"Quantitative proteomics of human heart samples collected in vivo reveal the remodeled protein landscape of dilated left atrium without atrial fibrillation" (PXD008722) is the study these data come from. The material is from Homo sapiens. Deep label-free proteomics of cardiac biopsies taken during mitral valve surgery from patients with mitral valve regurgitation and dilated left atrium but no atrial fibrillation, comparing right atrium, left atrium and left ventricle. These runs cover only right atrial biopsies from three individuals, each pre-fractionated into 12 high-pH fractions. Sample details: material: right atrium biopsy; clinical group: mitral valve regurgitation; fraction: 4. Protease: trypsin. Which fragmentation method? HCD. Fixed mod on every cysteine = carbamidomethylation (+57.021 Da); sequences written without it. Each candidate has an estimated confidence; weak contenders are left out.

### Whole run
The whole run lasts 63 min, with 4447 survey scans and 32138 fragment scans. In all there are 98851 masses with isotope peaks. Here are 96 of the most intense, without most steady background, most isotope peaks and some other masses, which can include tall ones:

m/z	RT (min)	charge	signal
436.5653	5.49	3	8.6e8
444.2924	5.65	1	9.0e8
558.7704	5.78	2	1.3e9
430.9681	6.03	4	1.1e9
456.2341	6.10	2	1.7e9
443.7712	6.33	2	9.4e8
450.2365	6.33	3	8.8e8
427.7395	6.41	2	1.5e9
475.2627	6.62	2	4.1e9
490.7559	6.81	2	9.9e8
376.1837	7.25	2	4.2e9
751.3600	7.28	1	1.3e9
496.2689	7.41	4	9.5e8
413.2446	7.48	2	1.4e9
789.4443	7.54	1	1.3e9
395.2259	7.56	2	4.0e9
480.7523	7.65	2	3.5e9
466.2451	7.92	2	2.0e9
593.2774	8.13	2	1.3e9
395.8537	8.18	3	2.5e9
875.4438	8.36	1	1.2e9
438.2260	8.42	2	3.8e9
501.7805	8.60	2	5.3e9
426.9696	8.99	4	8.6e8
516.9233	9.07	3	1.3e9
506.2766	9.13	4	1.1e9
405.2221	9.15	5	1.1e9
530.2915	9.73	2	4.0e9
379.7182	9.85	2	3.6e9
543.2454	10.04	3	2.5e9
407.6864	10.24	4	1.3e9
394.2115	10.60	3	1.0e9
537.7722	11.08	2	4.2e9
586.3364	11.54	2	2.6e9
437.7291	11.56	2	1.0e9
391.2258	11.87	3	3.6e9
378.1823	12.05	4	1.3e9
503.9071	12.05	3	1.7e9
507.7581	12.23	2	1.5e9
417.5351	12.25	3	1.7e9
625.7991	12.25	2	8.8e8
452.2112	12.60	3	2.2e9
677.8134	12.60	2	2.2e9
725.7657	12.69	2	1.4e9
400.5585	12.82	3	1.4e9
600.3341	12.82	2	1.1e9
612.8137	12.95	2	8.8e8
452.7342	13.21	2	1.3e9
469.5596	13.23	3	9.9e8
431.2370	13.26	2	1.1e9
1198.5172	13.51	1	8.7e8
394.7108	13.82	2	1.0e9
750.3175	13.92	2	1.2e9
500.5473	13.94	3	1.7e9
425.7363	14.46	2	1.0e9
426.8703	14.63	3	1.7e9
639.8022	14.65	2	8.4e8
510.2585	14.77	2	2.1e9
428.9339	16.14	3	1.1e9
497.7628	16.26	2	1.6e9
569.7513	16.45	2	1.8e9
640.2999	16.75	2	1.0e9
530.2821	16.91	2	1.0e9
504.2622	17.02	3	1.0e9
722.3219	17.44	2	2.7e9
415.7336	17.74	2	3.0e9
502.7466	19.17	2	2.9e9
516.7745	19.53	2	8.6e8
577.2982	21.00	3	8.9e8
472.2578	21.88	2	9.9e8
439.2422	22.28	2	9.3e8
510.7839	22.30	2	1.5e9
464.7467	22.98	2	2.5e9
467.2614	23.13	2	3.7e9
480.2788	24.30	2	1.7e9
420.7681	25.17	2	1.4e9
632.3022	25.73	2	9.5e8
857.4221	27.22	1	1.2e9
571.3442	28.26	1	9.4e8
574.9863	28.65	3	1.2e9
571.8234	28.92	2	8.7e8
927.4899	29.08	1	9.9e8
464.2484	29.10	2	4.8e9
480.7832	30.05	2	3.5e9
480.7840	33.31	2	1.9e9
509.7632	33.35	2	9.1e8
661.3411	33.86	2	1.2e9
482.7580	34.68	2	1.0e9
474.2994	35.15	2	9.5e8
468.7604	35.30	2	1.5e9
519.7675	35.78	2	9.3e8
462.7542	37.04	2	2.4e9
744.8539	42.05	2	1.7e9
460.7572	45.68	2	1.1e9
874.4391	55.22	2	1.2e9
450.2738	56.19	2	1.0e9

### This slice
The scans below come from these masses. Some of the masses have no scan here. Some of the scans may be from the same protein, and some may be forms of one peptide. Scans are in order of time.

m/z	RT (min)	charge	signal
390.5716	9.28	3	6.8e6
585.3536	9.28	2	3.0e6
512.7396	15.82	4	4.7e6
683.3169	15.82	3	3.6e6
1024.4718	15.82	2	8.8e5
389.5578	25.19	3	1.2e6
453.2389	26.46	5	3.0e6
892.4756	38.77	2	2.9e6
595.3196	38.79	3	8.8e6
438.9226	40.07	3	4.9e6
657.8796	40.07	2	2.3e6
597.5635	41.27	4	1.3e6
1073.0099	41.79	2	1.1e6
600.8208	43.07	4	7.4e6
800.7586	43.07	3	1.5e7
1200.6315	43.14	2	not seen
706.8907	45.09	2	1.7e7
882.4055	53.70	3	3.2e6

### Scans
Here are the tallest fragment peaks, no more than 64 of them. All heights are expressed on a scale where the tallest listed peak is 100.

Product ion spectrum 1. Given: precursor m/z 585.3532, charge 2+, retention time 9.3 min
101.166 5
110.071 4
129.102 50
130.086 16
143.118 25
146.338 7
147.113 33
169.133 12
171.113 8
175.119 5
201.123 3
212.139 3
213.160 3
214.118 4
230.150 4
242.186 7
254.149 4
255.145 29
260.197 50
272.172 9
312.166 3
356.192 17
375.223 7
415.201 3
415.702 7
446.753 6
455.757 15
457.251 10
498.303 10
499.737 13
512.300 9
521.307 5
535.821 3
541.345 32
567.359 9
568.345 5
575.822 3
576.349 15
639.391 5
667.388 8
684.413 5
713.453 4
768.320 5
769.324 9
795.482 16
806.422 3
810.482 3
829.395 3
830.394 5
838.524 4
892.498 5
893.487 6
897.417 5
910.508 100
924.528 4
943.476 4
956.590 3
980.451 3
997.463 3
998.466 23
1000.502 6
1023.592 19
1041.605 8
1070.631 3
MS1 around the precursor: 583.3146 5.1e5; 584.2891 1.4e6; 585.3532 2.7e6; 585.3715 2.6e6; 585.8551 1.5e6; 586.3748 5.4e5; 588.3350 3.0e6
Putative peptide: VNSRPIKDLK
Conf.: very strong
Assigned peaks:
y1-H2O: 129.10
y1-NH3: 130.09
y1: 147.11
b2: 214.12
y2-H2O: 242.19
y2: 260.20
y3: 375.22
b8-H2O++: 446.75
b8++: 455.76
b4: 457.25
b9++: 512.30
y9++: 535.82
precursor-H2O++: 576.35
a6: 639.39
b6: 667.39
y6: 713.45
b7: 795.48
b8-H2O: 892.50
b8-NH3: 893.49
b8: 910.51
y8: 956.59
b9: 1023.59
y9: 1070.63

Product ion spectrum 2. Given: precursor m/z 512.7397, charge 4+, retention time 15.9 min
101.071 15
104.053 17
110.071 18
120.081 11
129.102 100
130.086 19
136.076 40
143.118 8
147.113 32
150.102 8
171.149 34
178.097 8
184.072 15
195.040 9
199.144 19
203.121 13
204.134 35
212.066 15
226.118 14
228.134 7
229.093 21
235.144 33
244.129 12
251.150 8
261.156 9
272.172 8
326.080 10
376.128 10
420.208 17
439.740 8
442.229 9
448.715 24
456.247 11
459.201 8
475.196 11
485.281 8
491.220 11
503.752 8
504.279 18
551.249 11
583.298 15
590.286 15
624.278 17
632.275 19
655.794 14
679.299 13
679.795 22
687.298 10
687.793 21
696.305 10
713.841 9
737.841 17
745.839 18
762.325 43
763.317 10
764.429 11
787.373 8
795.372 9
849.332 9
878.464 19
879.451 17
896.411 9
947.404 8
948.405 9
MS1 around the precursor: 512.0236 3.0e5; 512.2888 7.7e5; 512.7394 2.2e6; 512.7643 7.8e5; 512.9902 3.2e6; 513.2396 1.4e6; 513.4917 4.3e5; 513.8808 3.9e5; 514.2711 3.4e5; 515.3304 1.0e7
Putative peptide: NNM(ox)VVVQGDKHQMMSEGK
Conf.: strong
Other candidates: NNMVVVQGDKHQM(ox)MSEGK [very weak]
Same sequence; the site is what is uncertain.
Assigned peaks (top candidate):
imm. Q: 101.07
imm. M: 104.05
imm. H: 110.07
y1-H2O: 129.10
y1-NH3: 130.09
y1: 147.11
y2: 204.13
b2-NH3: 212.07
b2: 229.09
b3: 376.13
y4: 420.21
b4: 475.20
y5: 551.25
y11++: 624.28
y12-H2O++: 679.30
y12-NH3++: 679.80
y13++: 737.84
y14++: 787.37
y8: 947.40
y8 iso1: 948.41

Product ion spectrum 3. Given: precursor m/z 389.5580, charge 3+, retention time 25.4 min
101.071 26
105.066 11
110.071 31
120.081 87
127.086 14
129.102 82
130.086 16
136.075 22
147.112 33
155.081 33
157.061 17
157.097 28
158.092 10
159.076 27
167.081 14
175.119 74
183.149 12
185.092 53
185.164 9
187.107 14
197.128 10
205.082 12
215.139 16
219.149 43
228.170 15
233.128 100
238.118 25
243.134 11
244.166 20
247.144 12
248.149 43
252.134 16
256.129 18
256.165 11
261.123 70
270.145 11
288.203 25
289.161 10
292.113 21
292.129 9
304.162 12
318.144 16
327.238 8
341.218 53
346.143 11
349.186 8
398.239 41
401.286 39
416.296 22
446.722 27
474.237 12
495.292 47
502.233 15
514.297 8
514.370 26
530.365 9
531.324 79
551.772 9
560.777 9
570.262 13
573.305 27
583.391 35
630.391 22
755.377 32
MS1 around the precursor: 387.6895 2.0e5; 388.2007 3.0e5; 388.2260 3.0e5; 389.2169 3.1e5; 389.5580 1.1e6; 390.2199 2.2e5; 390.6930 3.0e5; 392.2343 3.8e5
Putative peptide: VKVMDVPGPPK
Conf.: very strong
Assigned peaks:
y1-H2O: 129.10
y1-NH3: 130.09
y1: 147.11
b2: 228.17
y2: 244.17
y5++: 248.15
b3: 327.24
y3: 341.22
y4: 398.24
y5: 495.29
b5: 573.31

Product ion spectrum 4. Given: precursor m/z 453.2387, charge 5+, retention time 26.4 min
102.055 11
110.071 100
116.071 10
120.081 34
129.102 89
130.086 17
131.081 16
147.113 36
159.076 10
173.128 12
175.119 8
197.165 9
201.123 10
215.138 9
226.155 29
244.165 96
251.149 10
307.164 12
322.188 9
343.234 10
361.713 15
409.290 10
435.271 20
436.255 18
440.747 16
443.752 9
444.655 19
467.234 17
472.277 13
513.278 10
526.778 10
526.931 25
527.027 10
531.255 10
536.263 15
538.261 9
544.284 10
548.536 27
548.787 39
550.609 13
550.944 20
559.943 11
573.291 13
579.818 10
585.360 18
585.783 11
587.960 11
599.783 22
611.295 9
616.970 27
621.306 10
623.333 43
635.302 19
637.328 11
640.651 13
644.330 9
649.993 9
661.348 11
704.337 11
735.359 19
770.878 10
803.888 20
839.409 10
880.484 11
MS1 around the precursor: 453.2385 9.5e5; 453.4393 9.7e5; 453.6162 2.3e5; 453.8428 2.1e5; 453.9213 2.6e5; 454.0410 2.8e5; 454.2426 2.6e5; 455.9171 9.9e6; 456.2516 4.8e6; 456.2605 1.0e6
Putative peptide: ASDRLTMKNDHISAHLEVPK
Conf.: very strong
Assigned peaks:
imm. E: 102.06
imm. H: 110.07
y1-H2O: 129.10
y1-NH3: 130.09
a2: 131.08
y1: 147.11
b2: 159.08
int(IS-CO): 173.13
int(IS): 201.12
int(LT): 215.14
y2-H2O: 226.16
y2: 244.17
int(HI): 251.15
int(AHL): 322.19
y3: 343.23
y6++: 361.71
y8++: 440.75
y4: 472.28
b15+++: 559.94
y5: 585.36
y11++: 623.33
b11++: 635.30
b17+++: 640.65
b6: 644.33
b13++: 735.36
b14++: 770.88
b15++: 839.41
y8: 880.48

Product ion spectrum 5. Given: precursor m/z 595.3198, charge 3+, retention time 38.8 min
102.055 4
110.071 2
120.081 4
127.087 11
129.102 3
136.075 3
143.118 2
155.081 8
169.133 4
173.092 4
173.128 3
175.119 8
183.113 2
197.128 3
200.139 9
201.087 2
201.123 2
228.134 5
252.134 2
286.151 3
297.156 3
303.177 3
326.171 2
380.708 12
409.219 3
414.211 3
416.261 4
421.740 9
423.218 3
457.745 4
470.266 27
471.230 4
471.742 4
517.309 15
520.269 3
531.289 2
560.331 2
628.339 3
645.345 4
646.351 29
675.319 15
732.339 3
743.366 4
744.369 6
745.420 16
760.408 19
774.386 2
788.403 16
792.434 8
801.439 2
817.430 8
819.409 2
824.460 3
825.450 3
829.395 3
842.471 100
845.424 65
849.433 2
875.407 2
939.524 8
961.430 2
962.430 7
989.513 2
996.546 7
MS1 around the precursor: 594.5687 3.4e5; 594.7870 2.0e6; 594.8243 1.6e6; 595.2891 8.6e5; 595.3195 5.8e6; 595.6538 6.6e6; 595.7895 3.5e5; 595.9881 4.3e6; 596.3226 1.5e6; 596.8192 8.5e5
Putative peptide: AENRFGIGPPVETIQR
Conf.: very strong
Assigned peaks:
imm. E: 102.06
imm. F: 120.08
int(GP-CO): 127.09
int(GP): 155.08
int(PV-CO): 169.13
a2: 173.09
y1: 175.12
int(PV): 197.13
b2: 201.09
int(GIG): 228.13
int(GPP): 252.13
y2-NH3: 286.15
y2: 303.18
int(PVE): 326.17
b8-H2O++: 414.21
y3: 416.26
y7++: 421.74
b8++: 423.22
y8++: 470.27
b4: 471.23
b9++: 471.74
y4: 517.31
b10++: 520.27
y5-H2O: 628.34
y5: 646.35
b6: 675.32
y6: 745.42
a7: 760.41
b7: 788.40
y14++: 792.43
a8: 817.43
y7-H2O: 824.46
y7-NH3: 825.45
y7: 842.47
b8: 845.42
y8: 939.52
y9: 996.55

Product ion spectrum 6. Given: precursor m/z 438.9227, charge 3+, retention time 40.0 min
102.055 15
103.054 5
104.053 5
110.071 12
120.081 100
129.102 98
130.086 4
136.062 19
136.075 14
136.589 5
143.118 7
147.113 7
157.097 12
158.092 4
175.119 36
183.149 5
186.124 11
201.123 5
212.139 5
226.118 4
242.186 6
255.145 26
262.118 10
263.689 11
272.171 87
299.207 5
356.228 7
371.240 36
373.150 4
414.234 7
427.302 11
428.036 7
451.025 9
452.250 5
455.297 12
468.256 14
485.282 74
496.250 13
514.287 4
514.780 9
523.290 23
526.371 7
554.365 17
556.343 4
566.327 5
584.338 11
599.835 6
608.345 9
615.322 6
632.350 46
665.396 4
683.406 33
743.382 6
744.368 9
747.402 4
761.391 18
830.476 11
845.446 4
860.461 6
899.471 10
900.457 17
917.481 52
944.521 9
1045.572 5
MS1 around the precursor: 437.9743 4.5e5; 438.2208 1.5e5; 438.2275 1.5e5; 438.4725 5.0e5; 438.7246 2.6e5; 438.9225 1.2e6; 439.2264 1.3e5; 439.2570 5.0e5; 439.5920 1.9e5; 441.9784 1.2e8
Putative peptide: VGLKGVEFNVPR
Conf.: very strong
Assigned peaks:
imm. E: 102.06
imm. F: 120.08
a2: 129.10
y2++: 136.59
b2: 157.10
y1-NH3: 158.09
y1: 175.12
y3++: 186.12
a3: 242.19
y2-NH3: 255.15
int(FN): 262.12
y2: 272.17
int(GLK): 299.21
int(GLKG): 356.23
y3: 371.24
int(KGVE): 414.23
a5: 427.30
b5: 455.30
y4-NH3: 468.26
y4: 485.28
y9-H2O++: 514.29
y9-NH3++: 514.78
y9++: 523.29
a6: 526.37
b6: 554.37
y11-NH3++: 599.84
y11++: 608.35
y5-NH3: 615.32
y5: 632.35
b7-H2O: 665.40
b7: 683.41
y6-H2O: 743.38
y6-NH3: 744.37
y6: 761.39
b8: 830.48
y7: 860.46
y8-H2O: 899.47
y8-NH3: 900.46
y8: 917.48
b9: 944.52
y9: 1045.57

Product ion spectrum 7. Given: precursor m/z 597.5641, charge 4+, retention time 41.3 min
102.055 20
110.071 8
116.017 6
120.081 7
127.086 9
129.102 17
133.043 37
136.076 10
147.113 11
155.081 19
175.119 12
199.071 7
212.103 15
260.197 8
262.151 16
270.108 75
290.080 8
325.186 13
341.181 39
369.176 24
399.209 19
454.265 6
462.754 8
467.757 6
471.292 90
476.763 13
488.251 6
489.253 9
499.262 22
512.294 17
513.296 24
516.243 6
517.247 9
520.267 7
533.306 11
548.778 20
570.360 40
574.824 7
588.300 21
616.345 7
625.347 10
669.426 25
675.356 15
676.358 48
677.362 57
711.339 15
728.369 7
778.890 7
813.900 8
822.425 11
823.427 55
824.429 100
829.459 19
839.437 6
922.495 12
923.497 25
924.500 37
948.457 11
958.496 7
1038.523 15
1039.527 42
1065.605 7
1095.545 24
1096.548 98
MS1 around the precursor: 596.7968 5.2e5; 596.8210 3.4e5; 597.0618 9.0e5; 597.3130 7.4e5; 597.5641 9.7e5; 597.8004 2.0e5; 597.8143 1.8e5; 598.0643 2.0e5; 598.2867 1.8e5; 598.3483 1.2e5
Putative peptide: RVNEPDKLITTCECVVPNLK at M+2
Conf.: very strong
Assigned peaks:
imm. E: 102.06
b2-NH3++: 120.08
y1-H2O: 129.10
imm. C(cam): 133.04
y1: 147.11
y2: 260.20
int(PNL): 325.19
int(PDK): 341.18
y4-NH3: 454.27
b8-H2O++: 467.76
y4: 471.29
b8++: 476.76
b4: 499.26
b9++: 533.31
y5: 570.36
b10-H2O++: 574.82
b11-H2O++: 625.35
y6: 669.43
b6: 711.34
b13++: 778.89
y7: 829.46
b7: 839.44
y8: 958.50
b9: 1065.61

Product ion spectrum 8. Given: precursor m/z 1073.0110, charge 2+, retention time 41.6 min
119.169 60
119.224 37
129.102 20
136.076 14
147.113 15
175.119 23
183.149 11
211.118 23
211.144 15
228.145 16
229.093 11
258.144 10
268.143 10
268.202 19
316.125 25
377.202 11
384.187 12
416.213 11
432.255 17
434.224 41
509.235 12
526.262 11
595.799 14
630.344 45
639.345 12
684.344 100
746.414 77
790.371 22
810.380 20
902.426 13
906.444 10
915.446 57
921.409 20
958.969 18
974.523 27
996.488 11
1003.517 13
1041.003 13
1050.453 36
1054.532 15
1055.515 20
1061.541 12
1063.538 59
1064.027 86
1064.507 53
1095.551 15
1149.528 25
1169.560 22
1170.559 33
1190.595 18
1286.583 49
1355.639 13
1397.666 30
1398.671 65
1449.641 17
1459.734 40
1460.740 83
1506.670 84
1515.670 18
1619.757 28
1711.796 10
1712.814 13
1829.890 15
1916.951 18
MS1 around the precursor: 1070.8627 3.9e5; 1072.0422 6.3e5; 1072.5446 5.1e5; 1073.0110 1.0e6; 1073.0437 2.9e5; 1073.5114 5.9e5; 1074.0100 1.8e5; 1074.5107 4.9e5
Putative peptide: NGGSPIIGYHVEMCPVGTEK
Conf.: very strong
Assigned peaks:
y1-H2O: 129.10
imm. Y: 136.08
y1: 147.11
int(PI-CO): 183.15
int(PI): 211.14
b3: 229.09
y2-H2O: 258.14
b4: 316.13
y3: 377.20
y4-H2O: 416.21
y4: 434.22
b6-NH3: 509.24
b6: 526.26
y6: 630.34
b7: 639.35
y7: 790.37
y14++: 810.38
y16-H2O++: 906.44
y16++: 915.45
y8: 921.41
y17++: 958.97
b10: 996.49
y9: 1050.45
b11: 1095.55
y10: 1149.53
y11: 1286.58
b13: 1355.64
y12: 1449.64
y13: 1506.67
b14: 1515.67
y14: 1619.76
b16: 1711.80
y16: 1829.89

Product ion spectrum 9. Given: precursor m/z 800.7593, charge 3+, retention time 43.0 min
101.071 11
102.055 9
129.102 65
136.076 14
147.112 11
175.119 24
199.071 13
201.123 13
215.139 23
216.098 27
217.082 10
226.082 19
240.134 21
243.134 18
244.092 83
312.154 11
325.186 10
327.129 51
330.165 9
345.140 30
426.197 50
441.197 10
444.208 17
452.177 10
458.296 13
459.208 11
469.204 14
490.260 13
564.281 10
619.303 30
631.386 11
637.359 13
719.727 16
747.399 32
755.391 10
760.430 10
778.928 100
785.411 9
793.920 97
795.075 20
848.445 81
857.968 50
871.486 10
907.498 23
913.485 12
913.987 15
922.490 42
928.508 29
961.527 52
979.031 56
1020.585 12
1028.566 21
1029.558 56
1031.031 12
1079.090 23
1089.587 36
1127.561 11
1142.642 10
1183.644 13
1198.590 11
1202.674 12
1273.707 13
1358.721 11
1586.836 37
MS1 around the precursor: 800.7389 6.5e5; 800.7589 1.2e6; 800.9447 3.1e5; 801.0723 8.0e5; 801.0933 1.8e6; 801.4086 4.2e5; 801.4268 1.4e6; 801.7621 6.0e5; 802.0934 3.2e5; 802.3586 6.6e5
Putative peptide: NETVIEKPTDALQITKEEVSR
Conf.: very strong
Assigned peaks:
imm. Q: 101.07
imm. E: 102.06
y1: 175.12
int(TD-H2O): 199.07
int(TV): 201.12
int(IT): 215.14
a2: 216.10
int(TD): 217.08
b2-H2O: 226.08
int(IE): 243.13
b2: 244.09
int(ETV-H2O): 312.15
b3-H2O: 327.13
int(ETV): 330.17
b3: 345.14
b4-H2O: 426.20
b4: 444.21
y4: 490.26
b10++: 564.28
y5: 619.30
y11++: 637.36
y19+++: 719.73
y6: 747.40
y14-NH3++: 785.41
y14++: 793.92
precursor-NH3+++: 795.08
y7: 848.45
y15++: 857.97
y16-H2O++: 913.49
y16-H2O++ iso1: 913.99
y16++: 922.49
y8: 961.53
y17++: 979.03
y18++: 1028.57
y19++: 1079.09
y9: 1089.59
b10: 1127.56
b11: 1198.59
y10: 1202.67
y11: 1273.71
y14: 1586.84

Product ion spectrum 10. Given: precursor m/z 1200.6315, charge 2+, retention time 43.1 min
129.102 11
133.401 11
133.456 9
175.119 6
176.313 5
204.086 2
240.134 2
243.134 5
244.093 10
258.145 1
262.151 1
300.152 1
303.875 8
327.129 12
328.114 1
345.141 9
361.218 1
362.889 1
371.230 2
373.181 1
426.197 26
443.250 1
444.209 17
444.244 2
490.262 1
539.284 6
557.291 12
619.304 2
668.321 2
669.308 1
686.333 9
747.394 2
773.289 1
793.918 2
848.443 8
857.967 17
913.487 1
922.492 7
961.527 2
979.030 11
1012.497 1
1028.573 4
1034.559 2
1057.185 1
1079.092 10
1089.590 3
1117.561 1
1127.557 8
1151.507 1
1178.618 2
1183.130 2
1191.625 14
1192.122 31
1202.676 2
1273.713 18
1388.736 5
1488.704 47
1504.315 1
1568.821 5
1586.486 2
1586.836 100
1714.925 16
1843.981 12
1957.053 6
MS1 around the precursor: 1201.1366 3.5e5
Same neutral mass as scan 9, at another charge and at about the same time. The peaks in common include scan 9's y11, y14, y14++, y15++, y16++, y17++, y18++ and y19++.
Putative peptide: NETVIEKPTDALQITKEEVSR
Conf.: very strong
Assigned peaks:
y1: 175.12
int(EK-H2O): 240.13
int(IE): 243.13
b2: 244.09
int(EK): 258.15
y2: 262.15
b3-H2O: 327.13
b3-NH3: 328.11
b3: 345.14
y3: 361.22
int(IEK): 371.23
b4-H2O: 426.20
int(ETVI): 443.25
b4: 444.21
y4: 490.26
b5-H2O: 539.28
b5: 557.29
y5: 619.30
b6-H2O: 668.32
b6-NH3: 669.31
b6: 686.33
y6: 747.39
y14++: 793.92
y7: 848.44
y15++: 857.97
y16-H2O++: 913.49
y16++: 922.49
y8: 961.53
y17++: 979.03
y18++: 1028.57
y19++: 1079.09
y9: 1089.59
b10: 1127.56
precursor-H2O++: 1191.63
precursor-NH3++: 1192.12
y10: 1202.68
y11: 1273.71
y12: 1388.74
y14-H2O: 1568.82
y14: 1586.84
y15: 1714.93
y16: 1843.98
y17: 1957.05

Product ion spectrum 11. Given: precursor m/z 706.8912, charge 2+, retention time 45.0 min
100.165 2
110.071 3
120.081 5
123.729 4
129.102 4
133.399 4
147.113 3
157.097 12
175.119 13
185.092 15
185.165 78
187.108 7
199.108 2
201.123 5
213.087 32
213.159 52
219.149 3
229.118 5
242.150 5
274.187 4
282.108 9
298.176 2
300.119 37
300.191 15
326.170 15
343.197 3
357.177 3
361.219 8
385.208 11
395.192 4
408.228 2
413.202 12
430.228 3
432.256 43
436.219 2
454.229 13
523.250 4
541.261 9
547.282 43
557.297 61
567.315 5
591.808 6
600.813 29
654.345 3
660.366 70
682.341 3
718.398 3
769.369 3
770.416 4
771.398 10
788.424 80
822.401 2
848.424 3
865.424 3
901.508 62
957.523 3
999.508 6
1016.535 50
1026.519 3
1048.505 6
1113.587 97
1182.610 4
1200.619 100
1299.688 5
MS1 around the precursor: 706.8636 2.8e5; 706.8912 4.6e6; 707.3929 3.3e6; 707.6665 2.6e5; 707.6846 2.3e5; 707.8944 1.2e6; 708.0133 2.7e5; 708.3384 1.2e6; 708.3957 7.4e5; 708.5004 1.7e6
Putative peptide: LVSPDLQLDASVR
Conf.: very strong
Assigned peaks:
int(SP-CO): 157.10
y1: 175.12
int(SP): 185.09
a2: 185.17
int(VS): 187.11
int(DL-CO): 201.12
int(PD): 213.09
b2: 213.16
int(DL): 229.12
int(LQ): 242.15
y2: 274.19
int(SPD-H2O): 282.11
int(SPD): 300.12
b3: 300.19
int(PDL): 326.17
int(DLQ): 357.18
y3: 361.22
int(SPDL): 413.20
y4: 432.26
int(PDLQ): 454.23
y5: 547.28
y10++: 557.30
int(PDLQL): 567.32
y11-H2O++: 591.81
y11++: 600.81
y6: 660.37
int(PDLQLD): 682.34
y7-H2O: 770.42
y7-NH3: 771.40
y7: 788.42
y8: 901.51
y9-NH3: 999.51
y9: 1016.54
y10: 1113.59
y11-H2O: 1182.61
y11: 1200.62
y12: 1299.69

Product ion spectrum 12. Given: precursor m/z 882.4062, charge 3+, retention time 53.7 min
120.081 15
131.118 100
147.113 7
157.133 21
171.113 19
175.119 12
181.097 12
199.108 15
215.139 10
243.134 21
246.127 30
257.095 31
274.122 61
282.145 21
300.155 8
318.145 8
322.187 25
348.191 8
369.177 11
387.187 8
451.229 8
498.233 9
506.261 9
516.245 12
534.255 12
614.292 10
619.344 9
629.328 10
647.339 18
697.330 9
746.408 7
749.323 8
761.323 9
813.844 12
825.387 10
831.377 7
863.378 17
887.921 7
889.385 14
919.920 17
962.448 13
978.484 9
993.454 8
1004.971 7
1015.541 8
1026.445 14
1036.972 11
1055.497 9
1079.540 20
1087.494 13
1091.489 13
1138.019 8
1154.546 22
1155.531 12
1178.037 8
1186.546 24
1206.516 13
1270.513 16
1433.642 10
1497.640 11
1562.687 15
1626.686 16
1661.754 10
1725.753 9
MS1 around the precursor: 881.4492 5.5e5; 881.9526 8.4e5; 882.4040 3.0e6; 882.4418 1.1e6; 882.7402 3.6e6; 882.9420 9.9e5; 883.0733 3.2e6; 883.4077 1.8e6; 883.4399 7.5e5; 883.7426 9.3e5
Putative peptide: LCPTTSFLVENLDEHQM(ox)YEFR
Conf.: very strong
Assigned peaks:
imm. F: 120.08
y1: 175.12
a2: 246.13
b2: 274.12
int(PTT-H2O): 282.15
int(PTT): 300.16
y2: 322.19
int(SFL): 348.19
int(PTTS): 387.19
y3: 451.23
int(PTTSF): 534.26
y4: 614.29
int(PTTSFL): 647.34
y5-CH4SO: 697.33
y11++: 749.32
y5: 761.32
y12++: 813.84
y6-CH4SO: 825.39
y13-CH4SO++: 831.38
y13++: 863.38
y14-CH4SO++: 887.92
y6: 889.39
y14++: 919.92
y7-CH4SO: 962.45
y15++: 993.45
y16-CH4SO++: 1004.97
y7: 1026.45
y16++: 1036.97
y17-CH4SO++: 1055.50
y17++: 1087.49
y8-CH4SO: 1091.49
y18++: 1138.02
y19-CH4SO++: 1154.55
y19-NH3++: 1178.04
y19++: 1186.55
y9-CH4SO: 1206.52
y9: 1270.51
y11-CH4SO: 1433.64
y11: 1497.64
y12-CH4SO: 1562.69
y12: 1626.69
y13-CH4SO: 1661.75
y13: 1725.75

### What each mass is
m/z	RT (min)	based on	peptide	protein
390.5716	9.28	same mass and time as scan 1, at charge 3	VNSRPIKDLK	TTN
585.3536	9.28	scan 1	VNSRPIKDLK	TTN
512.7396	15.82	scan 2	NNM(ox)VVVQGDKHQMMSEGK (site uncertain)	TTN
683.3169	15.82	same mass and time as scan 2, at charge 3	NNM(ox)VVVQGDKHQMMSEGK (site uncertain)	TTN
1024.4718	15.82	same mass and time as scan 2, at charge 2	NNM(ox)VVVQGDKHQMMSEGK (site uncertain)	TTN
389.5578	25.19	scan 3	VKVMDVPGPPK	TTN
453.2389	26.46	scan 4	ASDRLTMKNDHISAHLEVPK	TTN
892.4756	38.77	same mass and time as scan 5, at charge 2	AENRFGIGPPVETIQR	TTN
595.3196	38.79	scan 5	AENRFGIGPPVETIQR	TTN
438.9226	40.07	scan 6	VGLKGVEFNVPR	TTN
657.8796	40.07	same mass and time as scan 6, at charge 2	VGLKGVEFNVPR	TTN
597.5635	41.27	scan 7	RVNEPDKLITTCECVVPNLK at M+2	TTN
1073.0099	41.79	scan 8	NGGSPIIGYHVEMCPVGTEK	TTN
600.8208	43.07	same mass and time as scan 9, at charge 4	NETVIEKPTDALQITKEEVSR	TTN
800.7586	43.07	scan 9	NETVIEKPTDALQITKEEVSR	TTN
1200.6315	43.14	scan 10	NETVIEKPTDALQITKEEVSR	TTN
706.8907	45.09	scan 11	LVSPDLQLDASVR	TTN
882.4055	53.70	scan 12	LCPTTSFLVENLDEHQM(ox)YEFR	TTN

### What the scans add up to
- Scans 1, 2, 3, 4, 5, 6, 7, 8, 9, 10, 11 and 12: 11 peptides of Titin (TTN, Q8WZ42). These scans cover residues 13874-13891, 15238-15257, 15261-15270, 15356-15375, 16275-16295, 16362-16382, 16583-16594, 16680-16699, 16833-16843, 16914-16929 and 17446-17458 of its 34350 residues.